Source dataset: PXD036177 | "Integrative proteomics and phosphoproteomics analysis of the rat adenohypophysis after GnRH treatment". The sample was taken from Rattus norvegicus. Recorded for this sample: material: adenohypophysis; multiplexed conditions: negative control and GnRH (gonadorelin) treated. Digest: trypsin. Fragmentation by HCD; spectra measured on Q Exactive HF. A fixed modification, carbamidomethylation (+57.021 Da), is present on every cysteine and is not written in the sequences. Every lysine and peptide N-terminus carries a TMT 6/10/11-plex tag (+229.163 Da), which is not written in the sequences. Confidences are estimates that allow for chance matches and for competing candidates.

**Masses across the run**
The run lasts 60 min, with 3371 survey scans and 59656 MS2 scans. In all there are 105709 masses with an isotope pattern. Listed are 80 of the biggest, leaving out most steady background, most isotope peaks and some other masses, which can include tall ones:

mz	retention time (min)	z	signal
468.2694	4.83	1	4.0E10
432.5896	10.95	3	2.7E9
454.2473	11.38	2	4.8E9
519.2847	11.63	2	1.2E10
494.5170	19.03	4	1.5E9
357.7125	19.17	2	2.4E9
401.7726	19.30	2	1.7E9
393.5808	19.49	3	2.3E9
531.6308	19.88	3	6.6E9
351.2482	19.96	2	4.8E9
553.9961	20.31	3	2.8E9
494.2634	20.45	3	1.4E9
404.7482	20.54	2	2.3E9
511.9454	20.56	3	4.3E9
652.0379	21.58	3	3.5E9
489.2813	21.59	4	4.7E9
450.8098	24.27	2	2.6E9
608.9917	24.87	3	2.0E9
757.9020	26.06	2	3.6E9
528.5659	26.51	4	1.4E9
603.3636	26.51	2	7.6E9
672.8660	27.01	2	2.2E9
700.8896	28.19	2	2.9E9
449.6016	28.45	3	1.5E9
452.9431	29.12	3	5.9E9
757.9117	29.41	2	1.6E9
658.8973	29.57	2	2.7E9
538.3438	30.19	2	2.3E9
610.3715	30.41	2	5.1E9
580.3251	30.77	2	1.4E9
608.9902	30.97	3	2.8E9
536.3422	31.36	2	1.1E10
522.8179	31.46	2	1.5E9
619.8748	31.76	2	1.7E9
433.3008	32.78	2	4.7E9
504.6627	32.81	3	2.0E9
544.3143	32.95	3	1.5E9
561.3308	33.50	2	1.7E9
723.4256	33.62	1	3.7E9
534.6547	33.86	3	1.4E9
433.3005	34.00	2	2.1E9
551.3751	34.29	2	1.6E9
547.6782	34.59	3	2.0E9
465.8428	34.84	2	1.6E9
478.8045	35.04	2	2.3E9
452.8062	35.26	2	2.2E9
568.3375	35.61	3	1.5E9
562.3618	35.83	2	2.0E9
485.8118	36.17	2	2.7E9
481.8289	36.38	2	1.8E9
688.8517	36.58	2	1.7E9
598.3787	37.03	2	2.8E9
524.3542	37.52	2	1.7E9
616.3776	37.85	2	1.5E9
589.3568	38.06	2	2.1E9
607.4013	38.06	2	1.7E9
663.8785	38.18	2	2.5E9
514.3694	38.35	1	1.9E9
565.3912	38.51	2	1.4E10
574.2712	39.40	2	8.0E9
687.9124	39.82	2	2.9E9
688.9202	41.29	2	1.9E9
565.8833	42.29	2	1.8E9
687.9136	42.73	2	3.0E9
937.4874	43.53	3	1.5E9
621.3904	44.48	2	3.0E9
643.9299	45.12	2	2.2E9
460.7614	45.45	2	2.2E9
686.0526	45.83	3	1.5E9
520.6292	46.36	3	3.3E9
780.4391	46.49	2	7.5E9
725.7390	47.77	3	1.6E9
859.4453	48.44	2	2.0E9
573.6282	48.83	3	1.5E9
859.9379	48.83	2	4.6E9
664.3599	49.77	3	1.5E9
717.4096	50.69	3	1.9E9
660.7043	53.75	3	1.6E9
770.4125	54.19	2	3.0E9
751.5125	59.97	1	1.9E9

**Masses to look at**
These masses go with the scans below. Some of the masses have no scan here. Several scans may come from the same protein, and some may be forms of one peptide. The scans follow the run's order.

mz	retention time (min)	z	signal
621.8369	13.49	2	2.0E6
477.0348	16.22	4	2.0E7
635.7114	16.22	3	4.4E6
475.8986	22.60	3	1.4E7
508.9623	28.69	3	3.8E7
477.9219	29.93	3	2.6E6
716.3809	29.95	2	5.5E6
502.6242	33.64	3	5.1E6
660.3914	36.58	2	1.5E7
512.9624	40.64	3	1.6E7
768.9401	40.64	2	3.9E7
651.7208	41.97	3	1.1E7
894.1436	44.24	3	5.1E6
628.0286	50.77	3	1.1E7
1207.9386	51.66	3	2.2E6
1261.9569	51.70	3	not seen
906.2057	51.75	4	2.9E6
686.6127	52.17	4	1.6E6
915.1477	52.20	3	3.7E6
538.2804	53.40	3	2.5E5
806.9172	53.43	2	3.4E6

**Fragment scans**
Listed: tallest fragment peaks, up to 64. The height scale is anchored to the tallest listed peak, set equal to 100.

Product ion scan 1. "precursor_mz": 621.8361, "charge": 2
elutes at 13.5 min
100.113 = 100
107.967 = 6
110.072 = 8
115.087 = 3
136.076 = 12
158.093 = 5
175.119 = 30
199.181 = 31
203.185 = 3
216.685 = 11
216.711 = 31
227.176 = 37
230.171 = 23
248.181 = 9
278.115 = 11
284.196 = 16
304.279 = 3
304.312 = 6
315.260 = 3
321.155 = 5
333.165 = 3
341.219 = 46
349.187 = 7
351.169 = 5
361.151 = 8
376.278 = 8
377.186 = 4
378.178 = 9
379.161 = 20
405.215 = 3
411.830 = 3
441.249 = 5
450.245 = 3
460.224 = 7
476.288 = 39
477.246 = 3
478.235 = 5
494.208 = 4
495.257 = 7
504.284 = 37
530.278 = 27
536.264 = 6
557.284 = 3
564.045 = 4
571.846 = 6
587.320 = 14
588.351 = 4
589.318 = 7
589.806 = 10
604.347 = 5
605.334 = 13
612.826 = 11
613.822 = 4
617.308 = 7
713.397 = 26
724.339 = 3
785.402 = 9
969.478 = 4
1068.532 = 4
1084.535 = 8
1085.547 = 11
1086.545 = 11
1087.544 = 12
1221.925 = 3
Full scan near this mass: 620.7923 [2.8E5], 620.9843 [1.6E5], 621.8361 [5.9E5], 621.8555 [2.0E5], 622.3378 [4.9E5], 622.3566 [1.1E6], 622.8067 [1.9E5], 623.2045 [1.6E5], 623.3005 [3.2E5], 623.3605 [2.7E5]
Assignments:
175.119  y1+ +R
713.397  y7+
530.278  b3+ +GQD
617.308  b4+ +S
785.402  b6+ +PA
969.478  b8+ +PS
158.093  y1-NH3+
441.249  y4-NH3+
589.318  a4+
612.826  prec-H2O++
230.171  intact tag
Top candidate: GQDSPAPSVR 98%
Source protein: Hexokinase-3 (Hk3, P27926)

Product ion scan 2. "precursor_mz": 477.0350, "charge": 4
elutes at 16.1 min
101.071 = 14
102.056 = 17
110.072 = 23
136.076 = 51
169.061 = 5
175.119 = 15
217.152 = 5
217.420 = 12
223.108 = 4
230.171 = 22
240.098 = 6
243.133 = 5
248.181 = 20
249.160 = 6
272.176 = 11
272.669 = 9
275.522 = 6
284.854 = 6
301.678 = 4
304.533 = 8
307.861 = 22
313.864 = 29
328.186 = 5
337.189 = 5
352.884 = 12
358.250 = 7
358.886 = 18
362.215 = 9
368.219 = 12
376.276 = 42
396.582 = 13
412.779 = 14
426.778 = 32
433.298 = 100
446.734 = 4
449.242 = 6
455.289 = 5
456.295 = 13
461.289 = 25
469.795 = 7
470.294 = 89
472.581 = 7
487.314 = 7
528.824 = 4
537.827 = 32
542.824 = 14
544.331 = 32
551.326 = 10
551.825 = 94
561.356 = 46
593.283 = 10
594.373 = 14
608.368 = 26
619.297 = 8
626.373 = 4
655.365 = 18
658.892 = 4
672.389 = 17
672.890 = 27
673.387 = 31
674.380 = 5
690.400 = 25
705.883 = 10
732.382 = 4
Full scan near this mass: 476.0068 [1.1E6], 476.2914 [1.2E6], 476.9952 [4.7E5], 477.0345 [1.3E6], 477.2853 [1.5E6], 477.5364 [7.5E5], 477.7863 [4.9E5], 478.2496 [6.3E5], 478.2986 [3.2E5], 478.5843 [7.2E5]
Assignments:
376.276  y1+ +K
433.298  y2+ +G
217.152  y2++
561.356  y3+ +Q
690.400  y4+ +E
358.250  b2++ +KQ
426.778  b3++ +H
284.854  b3+++
470.294  b4++ +S
313.864  b4+++
551.825  b5++ +Y
368.219  b5+++
608.368  b6++ +I
672.890  b7++ +E
544.331  y3-NH3+
272.669  y3-NH3++
672.389  y4-H2O+
337.189  y4-NH3++
461.289  b4-H2O++
542.824  b5-H2O++
243.133  internal IE
101.071  imm(Q)
102.056  imm(E)
110.072  imm(H)
136.076  imm(Y)
230.171  intact tag
673.387  b7++ iso1
Top candidate: KQHSYIEQGK 99%
Source protein: Transcriptional repressor CTCF (Ctcf, Q9R1D1)

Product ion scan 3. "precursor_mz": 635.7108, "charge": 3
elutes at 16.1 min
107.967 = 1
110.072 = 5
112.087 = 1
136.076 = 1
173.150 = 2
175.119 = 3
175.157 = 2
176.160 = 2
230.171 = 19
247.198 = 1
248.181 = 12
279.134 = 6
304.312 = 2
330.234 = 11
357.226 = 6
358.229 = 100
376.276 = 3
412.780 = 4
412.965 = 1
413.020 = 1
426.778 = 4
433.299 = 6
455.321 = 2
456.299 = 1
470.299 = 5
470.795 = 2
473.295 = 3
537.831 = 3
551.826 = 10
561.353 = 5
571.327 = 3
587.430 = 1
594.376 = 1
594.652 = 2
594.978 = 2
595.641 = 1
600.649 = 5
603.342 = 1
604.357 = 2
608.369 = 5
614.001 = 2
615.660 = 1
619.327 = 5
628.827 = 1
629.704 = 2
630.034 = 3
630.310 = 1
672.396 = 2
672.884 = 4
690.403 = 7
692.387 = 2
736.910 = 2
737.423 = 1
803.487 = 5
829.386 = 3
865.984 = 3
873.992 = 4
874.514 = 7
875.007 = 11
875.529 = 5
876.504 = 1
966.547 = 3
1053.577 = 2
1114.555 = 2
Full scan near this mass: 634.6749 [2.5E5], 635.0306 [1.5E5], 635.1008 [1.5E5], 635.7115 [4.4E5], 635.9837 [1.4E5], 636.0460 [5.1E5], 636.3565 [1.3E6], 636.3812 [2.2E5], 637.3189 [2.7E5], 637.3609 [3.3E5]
The same neutral mass as scan 2, in a different charge state and at about the same time. The peaks in common include that scan's b4++, b5++, b6++, b7++, y1+, y2+, y3+ and y4+.
Assignments:
376.276  y1+ +K
433.299  y2+ +G
561.353  y3+ +Q
690.403  y4+ +E
803.487  y5+ +I
966.547  y6+ +Y
1053.577  y7+ +S
587.430  b1+ +K
426.778  b3++ +QH
470.299  b4++ +S
551.826  b5++ +Y
608.369  b6++ +I
672.884  b7++ +E
736.910  b8++ +Q
672.396  y4-H2O+
629.704  prec-H2O+++
630.034  prec-NH3+++
110.072  imm(H)
136.076  imm(Y)
230.171  intact tag
Top candidate: KQHSYIEQGK 99%
Source protein: Transcriptional repressor CTCF (Ctcf, Q9R1D1)

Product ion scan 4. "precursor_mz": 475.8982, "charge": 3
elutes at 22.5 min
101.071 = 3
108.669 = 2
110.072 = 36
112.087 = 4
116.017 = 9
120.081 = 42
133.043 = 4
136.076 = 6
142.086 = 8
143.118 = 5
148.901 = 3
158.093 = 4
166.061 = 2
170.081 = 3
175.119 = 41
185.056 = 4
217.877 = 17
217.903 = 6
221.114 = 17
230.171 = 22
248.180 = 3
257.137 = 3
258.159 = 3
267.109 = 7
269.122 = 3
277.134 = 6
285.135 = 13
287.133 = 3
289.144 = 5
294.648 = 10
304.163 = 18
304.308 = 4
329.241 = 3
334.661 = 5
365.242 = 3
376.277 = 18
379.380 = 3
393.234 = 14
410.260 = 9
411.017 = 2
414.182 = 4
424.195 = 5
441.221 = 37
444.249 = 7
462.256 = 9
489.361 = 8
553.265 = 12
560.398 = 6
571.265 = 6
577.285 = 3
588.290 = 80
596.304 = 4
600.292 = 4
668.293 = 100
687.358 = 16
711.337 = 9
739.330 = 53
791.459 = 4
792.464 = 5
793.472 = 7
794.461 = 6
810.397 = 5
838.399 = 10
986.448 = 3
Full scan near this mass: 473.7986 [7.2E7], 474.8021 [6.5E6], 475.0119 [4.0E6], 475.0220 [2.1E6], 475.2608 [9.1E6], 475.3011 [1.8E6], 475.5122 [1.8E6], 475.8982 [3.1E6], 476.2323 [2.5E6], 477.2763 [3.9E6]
Assignments:
175.119  y1+ +R
304.163  y2+ +E
441.221  y3+ +H
221.114  y3++
588.290  y4+ +F
294.648  y4++
687.358  y5+ +V
393.234  b1+ +Y
553.265  b2+ +C
668.293  b3+ +D
739.330  b4+ +A
838.399  b5+ +V
158.093  y1-NH3+
287.133  y2-NH3+
424.195  y3-NH3+
571.265  y4-NH3+
365.242  a1+
711.337  a4+
267.109  internal HE
285.135  internal FH
110.072  imm(H)
112.087  imm(R-NH3)
120.081  imm(F)
133.043  imm(C(cam))
136.076  imm(Y)
230.171  intact tag
Top candidate: YCDAVFHER 99%
Source protein: Transcriptional repressor CTCF (Ctcf, Q9R1D1)

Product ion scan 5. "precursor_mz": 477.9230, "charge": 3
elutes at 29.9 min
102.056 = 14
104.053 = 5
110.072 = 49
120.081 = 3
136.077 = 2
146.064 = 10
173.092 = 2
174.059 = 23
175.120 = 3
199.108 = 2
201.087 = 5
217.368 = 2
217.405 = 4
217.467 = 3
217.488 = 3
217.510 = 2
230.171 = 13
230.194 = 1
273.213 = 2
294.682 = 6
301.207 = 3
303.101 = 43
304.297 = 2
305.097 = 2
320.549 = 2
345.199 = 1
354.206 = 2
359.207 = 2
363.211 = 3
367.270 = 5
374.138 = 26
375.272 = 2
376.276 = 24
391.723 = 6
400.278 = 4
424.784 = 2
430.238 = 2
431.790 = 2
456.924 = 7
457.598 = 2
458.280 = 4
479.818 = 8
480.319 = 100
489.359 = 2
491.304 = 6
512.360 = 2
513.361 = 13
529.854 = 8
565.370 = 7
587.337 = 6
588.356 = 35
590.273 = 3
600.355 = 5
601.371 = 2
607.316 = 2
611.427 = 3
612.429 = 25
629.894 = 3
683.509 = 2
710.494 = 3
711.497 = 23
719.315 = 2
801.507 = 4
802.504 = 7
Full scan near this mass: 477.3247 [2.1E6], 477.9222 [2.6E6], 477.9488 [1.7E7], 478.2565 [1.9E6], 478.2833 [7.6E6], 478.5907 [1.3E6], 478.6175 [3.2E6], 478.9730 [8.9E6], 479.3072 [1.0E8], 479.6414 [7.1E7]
Assignments:
175.120  y1+ +R
359.207  y3+ +SP
430.238  y4+ +A
590.273  y5+ +C
719.315  y6+ +E
301.207  b1+ +A
600.355  b4+ +LEG
273.213  a1+
102.056  imm(E)
230.171  intact tag
Top candidate: ALEGIECASPR 90%
Source protein: TM2 domain-containing protein 2 (Tm2d2, Q566R2)

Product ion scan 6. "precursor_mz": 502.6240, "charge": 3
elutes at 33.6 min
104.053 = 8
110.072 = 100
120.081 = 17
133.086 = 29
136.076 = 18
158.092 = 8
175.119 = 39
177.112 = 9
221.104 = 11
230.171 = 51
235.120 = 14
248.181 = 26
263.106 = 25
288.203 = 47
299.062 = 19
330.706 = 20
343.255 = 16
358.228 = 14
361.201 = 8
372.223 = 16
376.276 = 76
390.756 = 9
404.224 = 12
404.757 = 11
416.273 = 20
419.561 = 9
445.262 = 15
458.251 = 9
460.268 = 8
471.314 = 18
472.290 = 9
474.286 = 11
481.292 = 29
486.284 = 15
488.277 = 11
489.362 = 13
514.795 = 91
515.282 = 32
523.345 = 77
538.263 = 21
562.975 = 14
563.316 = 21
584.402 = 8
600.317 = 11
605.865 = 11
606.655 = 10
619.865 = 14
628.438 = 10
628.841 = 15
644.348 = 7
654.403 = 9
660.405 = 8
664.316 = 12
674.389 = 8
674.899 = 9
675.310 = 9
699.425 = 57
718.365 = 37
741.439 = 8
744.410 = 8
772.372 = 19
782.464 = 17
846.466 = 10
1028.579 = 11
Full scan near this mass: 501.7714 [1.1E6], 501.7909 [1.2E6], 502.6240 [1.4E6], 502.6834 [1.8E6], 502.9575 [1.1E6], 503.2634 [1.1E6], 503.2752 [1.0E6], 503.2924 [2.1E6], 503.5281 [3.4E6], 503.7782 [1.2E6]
Assignments:
376.276  y1+ +K
523.345  y2+ +F
660.405  y3+ +H
330.706  y3++
404.224  y4++ +M(ox)
358.228  b1+ +Q
471.314  b2+ +L
584.402  b3+ +L
699.425  b4+ +D
846.466  b5+ +M(ox)
372.223  y4-CH4SO++
782.464  b5-CH4SO+
481.292  prec-CH4SO+++
104.053  imm(M)
110.072  imm(H)
120.081  imm(F)
230.171  intact tag
Top candidate: QLLDM(ox)HFK 99%
Source protein: Transcriptional repressor CTCF (Ctcf, Q9R1D1)

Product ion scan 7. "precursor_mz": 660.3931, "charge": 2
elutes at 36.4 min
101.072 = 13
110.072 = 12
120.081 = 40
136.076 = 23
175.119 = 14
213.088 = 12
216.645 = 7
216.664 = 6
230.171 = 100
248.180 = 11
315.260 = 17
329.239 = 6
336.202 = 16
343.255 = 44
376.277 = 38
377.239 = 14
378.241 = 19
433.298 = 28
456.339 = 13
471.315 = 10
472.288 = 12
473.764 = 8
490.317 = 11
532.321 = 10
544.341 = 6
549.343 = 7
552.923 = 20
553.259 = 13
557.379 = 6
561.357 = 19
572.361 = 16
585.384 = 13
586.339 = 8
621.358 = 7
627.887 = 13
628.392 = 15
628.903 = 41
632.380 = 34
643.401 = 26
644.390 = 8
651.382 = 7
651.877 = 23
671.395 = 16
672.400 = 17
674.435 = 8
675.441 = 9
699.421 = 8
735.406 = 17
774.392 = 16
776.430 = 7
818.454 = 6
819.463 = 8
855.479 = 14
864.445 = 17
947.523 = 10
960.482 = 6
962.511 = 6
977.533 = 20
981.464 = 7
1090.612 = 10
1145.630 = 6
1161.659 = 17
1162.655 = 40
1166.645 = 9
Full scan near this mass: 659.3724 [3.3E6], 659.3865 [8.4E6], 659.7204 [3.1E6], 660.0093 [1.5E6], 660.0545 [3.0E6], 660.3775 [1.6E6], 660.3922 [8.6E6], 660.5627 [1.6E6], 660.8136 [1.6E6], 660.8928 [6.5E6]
Assignments:
376.277  y1+ +K
490.317  y2+ +N
621.358  y3+ +M
735.406  y4+ +N
864.445  y5+ +E
977.533  y6+ +L
343.255  b1+ +L
456.339  b2+ +L
585.384  b3+ +E
699.421  b4+ +N
315.260  a1+
557.379  a3+
651.382  prec-H2O++
651.877  prec-NH3++
230.171  intact tag
Top candidate: LLENMNK 99%
Source protein: Biogenesis of lysosome-related organelles complex-1 subunit 2 (Bloc1s2, Q32WR5)

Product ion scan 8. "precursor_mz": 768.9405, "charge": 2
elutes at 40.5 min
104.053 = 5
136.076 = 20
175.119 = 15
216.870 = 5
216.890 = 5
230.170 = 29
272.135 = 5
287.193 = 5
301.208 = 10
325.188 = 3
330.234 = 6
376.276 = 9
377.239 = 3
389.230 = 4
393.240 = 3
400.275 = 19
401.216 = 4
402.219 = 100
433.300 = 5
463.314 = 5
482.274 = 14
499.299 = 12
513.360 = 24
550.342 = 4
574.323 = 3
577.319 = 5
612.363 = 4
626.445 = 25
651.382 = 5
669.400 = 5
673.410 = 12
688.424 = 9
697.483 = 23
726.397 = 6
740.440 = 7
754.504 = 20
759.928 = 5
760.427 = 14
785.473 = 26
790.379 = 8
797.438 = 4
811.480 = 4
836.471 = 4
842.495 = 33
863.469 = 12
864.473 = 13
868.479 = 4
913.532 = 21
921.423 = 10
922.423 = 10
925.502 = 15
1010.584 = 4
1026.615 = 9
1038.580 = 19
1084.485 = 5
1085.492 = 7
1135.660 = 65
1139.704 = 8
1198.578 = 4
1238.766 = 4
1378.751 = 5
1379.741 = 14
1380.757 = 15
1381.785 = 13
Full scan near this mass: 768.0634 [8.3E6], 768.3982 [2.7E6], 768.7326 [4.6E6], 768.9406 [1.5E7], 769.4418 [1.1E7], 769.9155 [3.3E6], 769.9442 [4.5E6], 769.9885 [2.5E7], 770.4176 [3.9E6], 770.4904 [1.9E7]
Assignments:
175.119  y1+ +R
499.299  y4+ +PLN
669.400  y6+ +GL
740.440  y7+ +A
811.480  y8+ +A
1135.660  y11+ +PLN
287.193  b1+ +G
402.219  b2+ +D
612.363  b4+ +PL
726.397  b5+ +N
797.438  b6+ +A
868.479  b7+ +A
925.502  b8+ +G
1038.580  b9+ +L
272.135  y2-NH3+
482.274  y4-NH3+
1010.584  a9+
759.928  prec-H2O++
760.427  prec-NH3++
325.188  internal PLN
230.170  intact tag
Top candidate: GDPLNAAGLPLNR 99%
Source protein: Acetylserotonin O-methyltransferase-like (Asmtl, A0A8I6AKB0)

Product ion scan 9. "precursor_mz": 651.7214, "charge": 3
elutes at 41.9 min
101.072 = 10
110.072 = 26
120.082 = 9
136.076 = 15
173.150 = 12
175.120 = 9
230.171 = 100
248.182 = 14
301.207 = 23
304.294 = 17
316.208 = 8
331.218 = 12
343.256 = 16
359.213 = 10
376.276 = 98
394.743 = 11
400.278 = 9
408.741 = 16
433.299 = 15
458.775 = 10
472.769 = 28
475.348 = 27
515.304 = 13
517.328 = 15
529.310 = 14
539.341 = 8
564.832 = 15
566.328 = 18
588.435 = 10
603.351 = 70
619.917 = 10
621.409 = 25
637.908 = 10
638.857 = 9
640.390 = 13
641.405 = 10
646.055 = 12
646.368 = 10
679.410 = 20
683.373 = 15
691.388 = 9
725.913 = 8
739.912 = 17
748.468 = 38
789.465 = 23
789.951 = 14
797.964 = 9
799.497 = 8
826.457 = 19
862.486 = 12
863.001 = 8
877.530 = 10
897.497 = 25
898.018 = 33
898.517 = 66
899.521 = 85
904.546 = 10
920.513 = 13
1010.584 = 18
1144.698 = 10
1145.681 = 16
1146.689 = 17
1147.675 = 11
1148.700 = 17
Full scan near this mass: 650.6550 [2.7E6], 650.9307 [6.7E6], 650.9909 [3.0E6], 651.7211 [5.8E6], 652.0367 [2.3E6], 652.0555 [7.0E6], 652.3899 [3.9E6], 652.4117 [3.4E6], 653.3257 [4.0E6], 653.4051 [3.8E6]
Assignments:
376.276  y1+ +K
475.348  y2+ +V
588.435  y3+ +L
748.468  y4+ +C
920.513  y6+ +GD
797.964  y10++
359.213  b1+ +E
517.328  b5++
603.351  b7++ +GD
683.373  b8++ +C
739.912  b9++ +L
789.465  y10-NH3++
331.218  a1+
646.055  prec-NH3+++
120.082  imm(F)
230.171  intact tag
Top candidate: EFKGLGDCLVK 99%
Source protein: ADP/ATP translocase 2 (Slc25a5, Q09073)
Probably mixed in: AQHLHQLAADTYK/3 at m/z 652.04, with y2+ 539.341, b3+ 566.328, y3+ 640.390, b4+ 679.410, y5+ 826.457, y6+ 897.497, y7+ 1010.584

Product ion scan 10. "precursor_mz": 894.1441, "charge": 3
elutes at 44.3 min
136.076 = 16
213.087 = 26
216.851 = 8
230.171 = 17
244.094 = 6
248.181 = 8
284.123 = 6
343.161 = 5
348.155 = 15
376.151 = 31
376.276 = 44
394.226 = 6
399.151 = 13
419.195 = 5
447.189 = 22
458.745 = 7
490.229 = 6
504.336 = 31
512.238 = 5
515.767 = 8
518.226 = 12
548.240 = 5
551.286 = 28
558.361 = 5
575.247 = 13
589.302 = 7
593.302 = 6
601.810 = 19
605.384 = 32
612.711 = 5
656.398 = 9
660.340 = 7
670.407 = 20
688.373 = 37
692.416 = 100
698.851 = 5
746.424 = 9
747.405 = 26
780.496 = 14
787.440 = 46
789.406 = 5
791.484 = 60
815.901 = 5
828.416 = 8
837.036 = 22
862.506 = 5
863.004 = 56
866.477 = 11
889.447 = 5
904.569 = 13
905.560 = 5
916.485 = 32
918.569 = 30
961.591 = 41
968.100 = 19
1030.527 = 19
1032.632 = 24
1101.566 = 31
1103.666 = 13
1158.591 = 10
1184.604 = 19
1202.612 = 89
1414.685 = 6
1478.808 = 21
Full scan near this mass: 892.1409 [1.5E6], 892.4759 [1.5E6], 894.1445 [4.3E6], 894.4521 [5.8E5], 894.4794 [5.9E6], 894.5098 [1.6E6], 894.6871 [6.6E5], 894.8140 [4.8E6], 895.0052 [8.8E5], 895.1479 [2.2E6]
Assignments:
376.276  y1+ +K
504.336  y2+ +Q
605.384  y3+ +T
692.416  y4+ +S
791.484  y5+ +V
904.569  y6+ +L
961.591  y7+ +G
1032.632  y8+ +A
1103.666  y9+ +A
1478.808  y12+ +PDY
589.302  b3+ +EET
688.373  b4+ +V
787.440  b5+ +V
916.485  b6+ +E
1030.527  b7+ +N
1101.566  b8+ +A
1202.612  b9+ +T
1414.685  b11+ +PD
1184.604  b9-H2O+
213.087  internal PD
244.094  internal EN
343.161  internal VEN
376.151  internal PDY
447.189  internal PDYA
518.226  internal PDYAA
575.247  internal PDYAAG
136.076  imm(Y)
230.171  intact tag
Top candidate: EETVVENATPDYAAGLVSTQK 99%
Source protein: Wolf-Hirschhorn syndrome candidate 2 (Human) (Nelfa, Q5U2N1)

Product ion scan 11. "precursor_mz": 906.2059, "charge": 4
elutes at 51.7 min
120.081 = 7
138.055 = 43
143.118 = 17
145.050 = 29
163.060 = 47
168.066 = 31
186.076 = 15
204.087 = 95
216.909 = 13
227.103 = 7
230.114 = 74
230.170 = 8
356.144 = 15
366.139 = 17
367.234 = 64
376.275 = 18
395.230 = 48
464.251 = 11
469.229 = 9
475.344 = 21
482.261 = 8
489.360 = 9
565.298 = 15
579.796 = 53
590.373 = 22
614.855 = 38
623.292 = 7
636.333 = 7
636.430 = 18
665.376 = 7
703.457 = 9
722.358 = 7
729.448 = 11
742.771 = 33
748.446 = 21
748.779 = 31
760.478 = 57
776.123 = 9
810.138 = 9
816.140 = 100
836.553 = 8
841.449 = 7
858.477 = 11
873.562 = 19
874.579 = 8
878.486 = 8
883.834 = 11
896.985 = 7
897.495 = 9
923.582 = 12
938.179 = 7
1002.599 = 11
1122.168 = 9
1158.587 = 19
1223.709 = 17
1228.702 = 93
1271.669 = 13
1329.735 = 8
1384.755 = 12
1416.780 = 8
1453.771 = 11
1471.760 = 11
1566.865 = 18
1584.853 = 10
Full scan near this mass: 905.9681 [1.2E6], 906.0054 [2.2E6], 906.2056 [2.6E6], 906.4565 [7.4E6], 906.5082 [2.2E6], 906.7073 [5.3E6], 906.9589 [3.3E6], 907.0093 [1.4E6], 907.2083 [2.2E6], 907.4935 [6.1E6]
Assignments:
376.275  y1+ +K
489.360  y2+ +L
636.430  y3+ +F
836.553  y5+ +SI
923.582  y6+ +S
729.448  b5+
138.055  HexNAc fragment oxonium
168.066  HexNAc-2H2O oxonium
186.076  HexNAc-H2O oxonium
204.087  HexNAc oxonium
366.139  HexHexNAc oxonium
748.446  Y0+++
816.140  Y1+++
883.834  Y2+++
1122.168  Y0++
1223.709  Y1++
120.081  imm(F)
230.170  intact tag
748.779  Y0+++ iso1
Top candidate: LSALDNLLN(HexNAc2Hex6)HSSIFLK 90%
Source protein: Hypoxia up-regulated protein 1 (Hyou1, Q63617)

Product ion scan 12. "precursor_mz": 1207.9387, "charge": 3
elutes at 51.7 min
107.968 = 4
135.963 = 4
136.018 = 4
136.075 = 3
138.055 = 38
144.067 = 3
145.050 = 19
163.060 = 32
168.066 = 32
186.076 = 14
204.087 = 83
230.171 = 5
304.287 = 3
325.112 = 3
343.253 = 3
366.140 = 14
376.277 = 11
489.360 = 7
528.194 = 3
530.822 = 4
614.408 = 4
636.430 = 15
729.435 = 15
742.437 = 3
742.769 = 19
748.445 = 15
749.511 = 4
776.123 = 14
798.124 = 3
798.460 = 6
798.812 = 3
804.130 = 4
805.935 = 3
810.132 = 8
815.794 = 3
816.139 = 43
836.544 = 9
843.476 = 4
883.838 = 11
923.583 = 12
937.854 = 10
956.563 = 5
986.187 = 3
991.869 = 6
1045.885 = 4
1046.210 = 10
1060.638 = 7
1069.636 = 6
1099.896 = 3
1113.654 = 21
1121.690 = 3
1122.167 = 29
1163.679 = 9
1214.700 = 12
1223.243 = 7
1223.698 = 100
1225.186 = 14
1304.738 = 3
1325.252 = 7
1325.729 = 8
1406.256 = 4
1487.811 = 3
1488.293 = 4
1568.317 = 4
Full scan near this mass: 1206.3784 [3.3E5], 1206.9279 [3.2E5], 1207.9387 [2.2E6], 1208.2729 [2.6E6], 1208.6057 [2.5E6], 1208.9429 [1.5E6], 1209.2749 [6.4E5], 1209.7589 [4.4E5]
Assignments:
376.277  y1+ +K
489.360  y2+ +L
636.430  y3+ +F
749.511  y4+ +I
836.544  y5+ +S
923.583  y6+ +S
1060.638  y7+ +H
530.822  y7++
343.253  b1+ +L
614.408  b4+ +SAL
729.435  b5+ +D
843.476  b6+ +N
956.563  b7+ +L
138.055  HexNAc fragment oxonium
144.067  HexNAc fragment oxonium
168.066  HexNAc-2H2O oxonium
186.076  HexNAc-H2O oxonium
204.087  HexNAc oxonium
366.140  HexHexNAc oxonium
528.194  Hex2HexNAc oxonium
748.445  Y0+++
816.139  Y1+++
883.838  Y2+++
937.854  Y3+++
991.869  Y4+++
1045.885  Y5+++
1122.167  Y0++
1223.698  Y1++
1325.252  Y2++
1406.256  Y3++
1568.317  Y5++
230.171  intact tag
1046.210  Y5+++ iso1
Top candidate: LSALDNLLN(HexNAc2Hex6)HSSIFLK 90%
Source protein: Hypoxia up-regulated protein 1 (Hyou1, Q63617)

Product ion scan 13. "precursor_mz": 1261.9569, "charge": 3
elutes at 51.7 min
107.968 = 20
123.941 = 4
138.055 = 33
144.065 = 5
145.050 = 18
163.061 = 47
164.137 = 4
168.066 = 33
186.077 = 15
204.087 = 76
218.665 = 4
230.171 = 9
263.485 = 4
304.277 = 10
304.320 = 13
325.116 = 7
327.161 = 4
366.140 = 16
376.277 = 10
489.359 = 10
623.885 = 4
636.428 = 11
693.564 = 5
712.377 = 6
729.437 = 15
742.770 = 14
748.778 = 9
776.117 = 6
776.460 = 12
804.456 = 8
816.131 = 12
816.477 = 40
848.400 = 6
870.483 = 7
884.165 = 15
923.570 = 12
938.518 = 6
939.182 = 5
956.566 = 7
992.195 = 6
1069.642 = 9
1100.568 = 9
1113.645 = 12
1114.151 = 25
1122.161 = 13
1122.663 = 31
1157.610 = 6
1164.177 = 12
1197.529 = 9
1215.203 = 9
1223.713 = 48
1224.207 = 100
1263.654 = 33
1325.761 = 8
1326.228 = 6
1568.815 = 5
Assignments:
376.277  y1+ +K
489.359  y2+ +L
636.428  y3+ +F
923.570  y6+ +SSI
729.437  b5+
956.566  b7+ +NL
1069.642  b8+ +L
804.456  b13++
138.055  HexNAc fragment oxonium
144.065  HexNAc fragment oxonium
168.066  HexNAc-2H2O oxonium
186.077  HexNAc-H2O oxonium
204.087  HexNAc oxonium
366.140  HexHexNAc oxonium
816.131  Y1+++
1122.161  Y0++
1223.713  Y1++
230.171  intact tag
1122.663  Y0++ iso1
1224.207  Y1++ iso1
Top candidate: LSALDNLLN(HexNAc2Hex7)HSSIFLK 90%
Source protein: Hypoxia up-regulated protein 1 (Hyou1, Q63617)

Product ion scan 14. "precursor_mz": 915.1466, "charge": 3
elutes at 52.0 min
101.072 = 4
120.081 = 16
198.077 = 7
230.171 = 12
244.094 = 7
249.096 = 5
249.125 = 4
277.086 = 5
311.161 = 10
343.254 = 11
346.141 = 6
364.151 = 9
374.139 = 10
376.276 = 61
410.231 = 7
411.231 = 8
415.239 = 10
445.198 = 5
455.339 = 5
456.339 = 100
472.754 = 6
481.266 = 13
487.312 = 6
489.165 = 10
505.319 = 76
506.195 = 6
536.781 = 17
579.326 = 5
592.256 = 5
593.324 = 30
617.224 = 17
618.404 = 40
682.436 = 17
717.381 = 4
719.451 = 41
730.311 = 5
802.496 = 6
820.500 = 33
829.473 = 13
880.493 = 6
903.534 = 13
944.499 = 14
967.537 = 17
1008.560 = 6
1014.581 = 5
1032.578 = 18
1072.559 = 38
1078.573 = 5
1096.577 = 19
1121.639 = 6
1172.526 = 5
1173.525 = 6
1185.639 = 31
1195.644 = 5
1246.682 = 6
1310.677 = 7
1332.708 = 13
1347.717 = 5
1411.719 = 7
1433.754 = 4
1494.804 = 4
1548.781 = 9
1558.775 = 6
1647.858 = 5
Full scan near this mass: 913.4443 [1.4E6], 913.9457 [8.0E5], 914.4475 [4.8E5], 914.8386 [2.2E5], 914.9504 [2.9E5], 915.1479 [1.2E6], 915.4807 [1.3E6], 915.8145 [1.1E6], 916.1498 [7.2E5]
Assignments:
376.276  y1+ +K
505.319  y2+ +E
618.404  y3+ +L
719.451  y4+ +T
820.500  y5+ +T
967.537  y6+ +M(ox)
1096.577  y7+ +E
1195.644  y8+ +V
1310.677  y9+ +D
1411.719  y10+ +T
1558.775  y11+ +F
343.254  b1+ +L
456.339  b2+ +I
682.436  b4+ +PE
829.473  b5+ +M(ox)
944.499  b6+ +D
1072.559  b7+ +Q
1185.639  b8+ +I
1332.708  b9+ +F
1433.754  b10+ +T
1548.781  b11+ +D
1647.858  b12+ +V
487.312  y2-H2O+
802.496  y5-H2O+
903.534  y6-CH4SO+
1032.578  y7-CH4SO+
1078.573  y7-H2O+
1246.682  y9-CH4SO+
1347.717  y10-CH4SO+
880.493  b6-CH4SO+
1008.560  b7-CH4SO+
1121.639  b8-CH4SO+
244.094  internal DQ
249.125  internal FT
277.086  internal EM(ox)
346.141  internal FTD-H2O
364.151  internal FTD
374.139  internal PEM(ox)
489.165  internal PEM(ox)D
617.224  internal PEM(ox)DQ
730.311  internal PEM(ox)DQI
101.072  imm(Q)
120.081  imm(F)
230.171  intact tag
Top candidate: LIPEM(ox)DQIFTDVEM(ox)TTLEK 99%
Source protein: Hypoxia up-regulated protein 1 (Hyou1, Q63617)

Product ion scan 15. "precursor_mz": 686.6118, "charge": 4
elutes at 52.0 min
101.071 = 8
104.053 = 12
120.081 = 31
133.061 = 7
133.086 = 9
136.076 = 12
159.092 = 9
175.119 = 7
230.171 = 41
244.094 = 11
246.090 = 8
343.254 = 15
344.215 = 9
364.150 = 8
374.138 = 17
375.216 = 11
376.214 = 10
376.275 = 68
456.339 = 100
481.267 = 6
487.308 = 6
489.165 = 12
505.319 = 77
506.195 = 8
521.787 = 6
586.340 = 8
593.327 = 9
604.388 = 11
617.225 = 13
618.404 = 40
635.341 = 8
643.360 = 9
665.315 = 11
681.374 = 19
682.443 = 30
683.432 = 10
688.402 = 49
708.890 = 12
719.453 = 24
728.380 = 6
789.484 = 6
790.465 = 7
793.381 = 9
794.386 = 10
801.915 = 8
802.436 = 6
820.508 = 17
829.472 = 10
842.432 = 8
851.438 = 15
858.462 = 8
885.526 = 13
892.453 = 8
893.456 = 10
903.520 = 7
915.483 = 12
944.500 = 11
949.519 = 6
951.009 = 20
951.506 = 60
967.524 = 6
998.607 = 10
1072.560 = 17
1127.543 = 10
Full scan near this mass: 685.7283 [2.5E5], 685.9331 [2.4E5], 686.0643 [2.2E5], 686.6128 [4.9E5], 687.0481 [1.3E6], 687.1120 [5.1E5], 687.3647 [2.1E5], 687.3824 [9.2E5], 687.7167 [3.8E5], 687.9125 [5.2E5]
The same neutral mass as scan 14, at another charge and at about the same time. Recurring here: that scan's b5+, b6+, b7+, y1+, y2+, y3+, y4+ and y5+.
Assignments:
376.275  y1+ +K
505.319  y2+ +E
618.404  y3+ +L
719.453  y4+ +T
820.508  y5+ +T
343.254  b1+ +L
456.339  b2+ +I
682.443  b4+ +PE
829.472  b5+ +M(ox)
944.500  b6+ +D
1072.560  b7+ +Q
487.308  y2-H2O+
949.519  y6-H2O+
244.094  internal DQ
364.150  internal FTD
374.138  internal PEM(ox)
489.165  internal PEM(ox)D
617.225  internal PEM(ox)DQ
101.071  imm(Q)
104.053  imm(M)
120.081  imm(F)
230.171  intact tag
Top candidate: LIPEM(ox)DQIFTDVEM(ox)TTLEK 99%
Source protein: Hypoxia up-regulated protein 1 (Hyou1, Q63617)

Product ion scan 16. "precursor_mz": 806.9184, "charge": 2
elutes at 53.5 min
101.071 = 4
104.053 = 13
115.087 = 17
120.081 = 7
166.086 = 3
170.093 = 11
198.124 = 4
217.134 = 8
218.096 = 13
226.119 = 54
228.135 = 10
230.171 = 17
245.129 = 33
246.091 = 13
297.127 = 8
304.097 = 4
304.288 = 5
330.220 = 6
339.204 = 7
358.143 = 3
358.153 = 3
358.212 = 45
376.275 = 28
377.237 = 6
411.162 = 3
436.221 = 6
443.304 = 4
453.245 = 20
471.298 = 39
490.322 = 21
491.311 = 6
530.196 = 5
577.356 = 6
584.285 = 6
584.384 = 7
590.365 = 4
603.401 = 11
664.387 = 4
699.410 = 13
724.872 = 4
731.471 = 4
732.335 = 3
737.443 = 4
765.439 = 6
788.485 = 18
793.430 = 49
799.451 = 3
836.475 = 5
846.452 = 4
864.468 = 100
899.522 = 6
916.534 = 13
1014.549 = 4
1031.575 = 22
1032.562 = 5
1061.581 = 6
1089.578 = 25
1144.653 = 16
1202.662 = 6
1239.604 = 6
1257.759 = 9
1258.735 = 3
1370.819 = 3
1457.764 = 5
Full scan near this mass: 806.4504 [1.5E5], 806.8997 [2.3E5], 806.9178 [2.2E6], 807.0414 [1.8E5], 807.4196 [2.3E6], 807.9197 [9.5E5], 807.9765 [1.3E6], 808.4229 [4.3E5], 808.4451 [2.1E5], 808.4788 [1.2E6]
Assignments:
166.086  y1+ +F
297.127  y2+ +M
377.237  b1+ +F
490.322  b2+ +L
577.356  b3+ +S
664.387  b4+ +S
793.430  b5+ +E
864.468  b6+ +A
1089.578  b8+ +PQ
1202.662  b9+ +I
732.335  y6-NH3+
846.452  b6-H2O+
765.439  a5+
836.475  a6+
1061.581  a8+
339.204  internal PQI
453.245  internal PQIN
584.285  internal PQINM
101.071  imm(Q)
104.053  imm(M)
120.081  imm(F)
230.171  intact tag
Top candidate: FLSSEAPQINMF 99%
Source protein: Acyl-CoA synthetase family member 3 (Acsf3, D3ZUX7)

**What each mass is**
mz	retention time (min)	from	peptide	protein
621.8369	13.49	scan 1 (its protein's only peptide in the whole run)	GQDSPAPSVR	Hk3 (rests on one peptide)
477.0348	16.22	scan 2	KQHSYIEQGK	Ctcf
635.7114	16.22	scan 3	KQHSYIEQGK	Ctcf
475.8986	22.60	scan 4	YCDAVFHER	Ctcf
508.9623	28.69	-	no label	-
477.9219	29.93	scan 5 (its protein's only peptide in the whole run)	ALEGIECASPR	Tm2d2 (rests on one peptide)
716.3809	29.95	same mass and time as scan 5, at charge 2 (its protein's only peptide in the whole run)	ALEGIECASPR	Tm2d2 (rests on one peptide)
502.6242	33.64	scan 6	QLLDM(ox)HFK	Ctcf
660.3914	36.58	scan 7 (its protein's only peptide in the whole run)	LLENMNK	Bloc1s2 (rests on one peptide)
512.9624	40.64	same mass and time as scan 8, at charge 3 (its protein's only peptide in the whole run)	GDPLNAAGLPLNR	Asmtl (rests on one peptide)
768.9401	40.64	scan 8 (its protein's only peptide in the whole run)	GDPLNAAGLPLNR	Asmtl (rests on one peptide)
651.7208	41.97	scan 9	EFKGLGDCLVK	Slc25a5
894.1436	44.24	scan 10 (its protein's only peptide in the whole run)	EETVVENATPDYAAGLVSTQK	Nelfa (rests on one peptide)
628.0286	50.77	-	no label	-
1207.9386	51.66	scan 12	LSALDNLLN(HexNAc2Hex6)HSSIFLK	Hyou1
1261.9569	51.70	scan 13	LSALDNLLN(HexNAc2Hex7)HSSIFLK	Hyou1
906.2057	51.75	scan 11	LSALDNLLN(HexNAc2Hex6)HSSIFLK	Hyou1
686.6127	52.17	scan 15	LIPEM(ox)DQIFTDVEM(ox)TTLEK	Hyou1
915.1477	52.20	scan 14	LIPEM(ox)DQIFTDVEM(ox)TTLEK	Hyou1
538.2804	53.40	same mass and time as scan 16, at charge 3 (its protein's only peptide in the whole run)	FLSSEAPQINMF	Acsf3 (rests on one peptide)
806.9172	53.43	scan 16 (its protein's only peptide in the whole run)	FLSSEAPQINMF	Acsf3 (rests on one peptide)

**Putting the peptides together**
- Scans 2, 3, 4 and 6: 3 peptides of Transcriptional repressor CTCF (Ctcf, Q9R1D1). These scans cover residues 458-467, 471-479 and 536-543 of its 737 residues.
- Scans 11, 12, 13, 14 and 15: 2 peptides of Hypoxia up-regulated protein 1 (Hyou1, Q63617). These scans cover residues 822-837 and 841-859 of its 999 residues.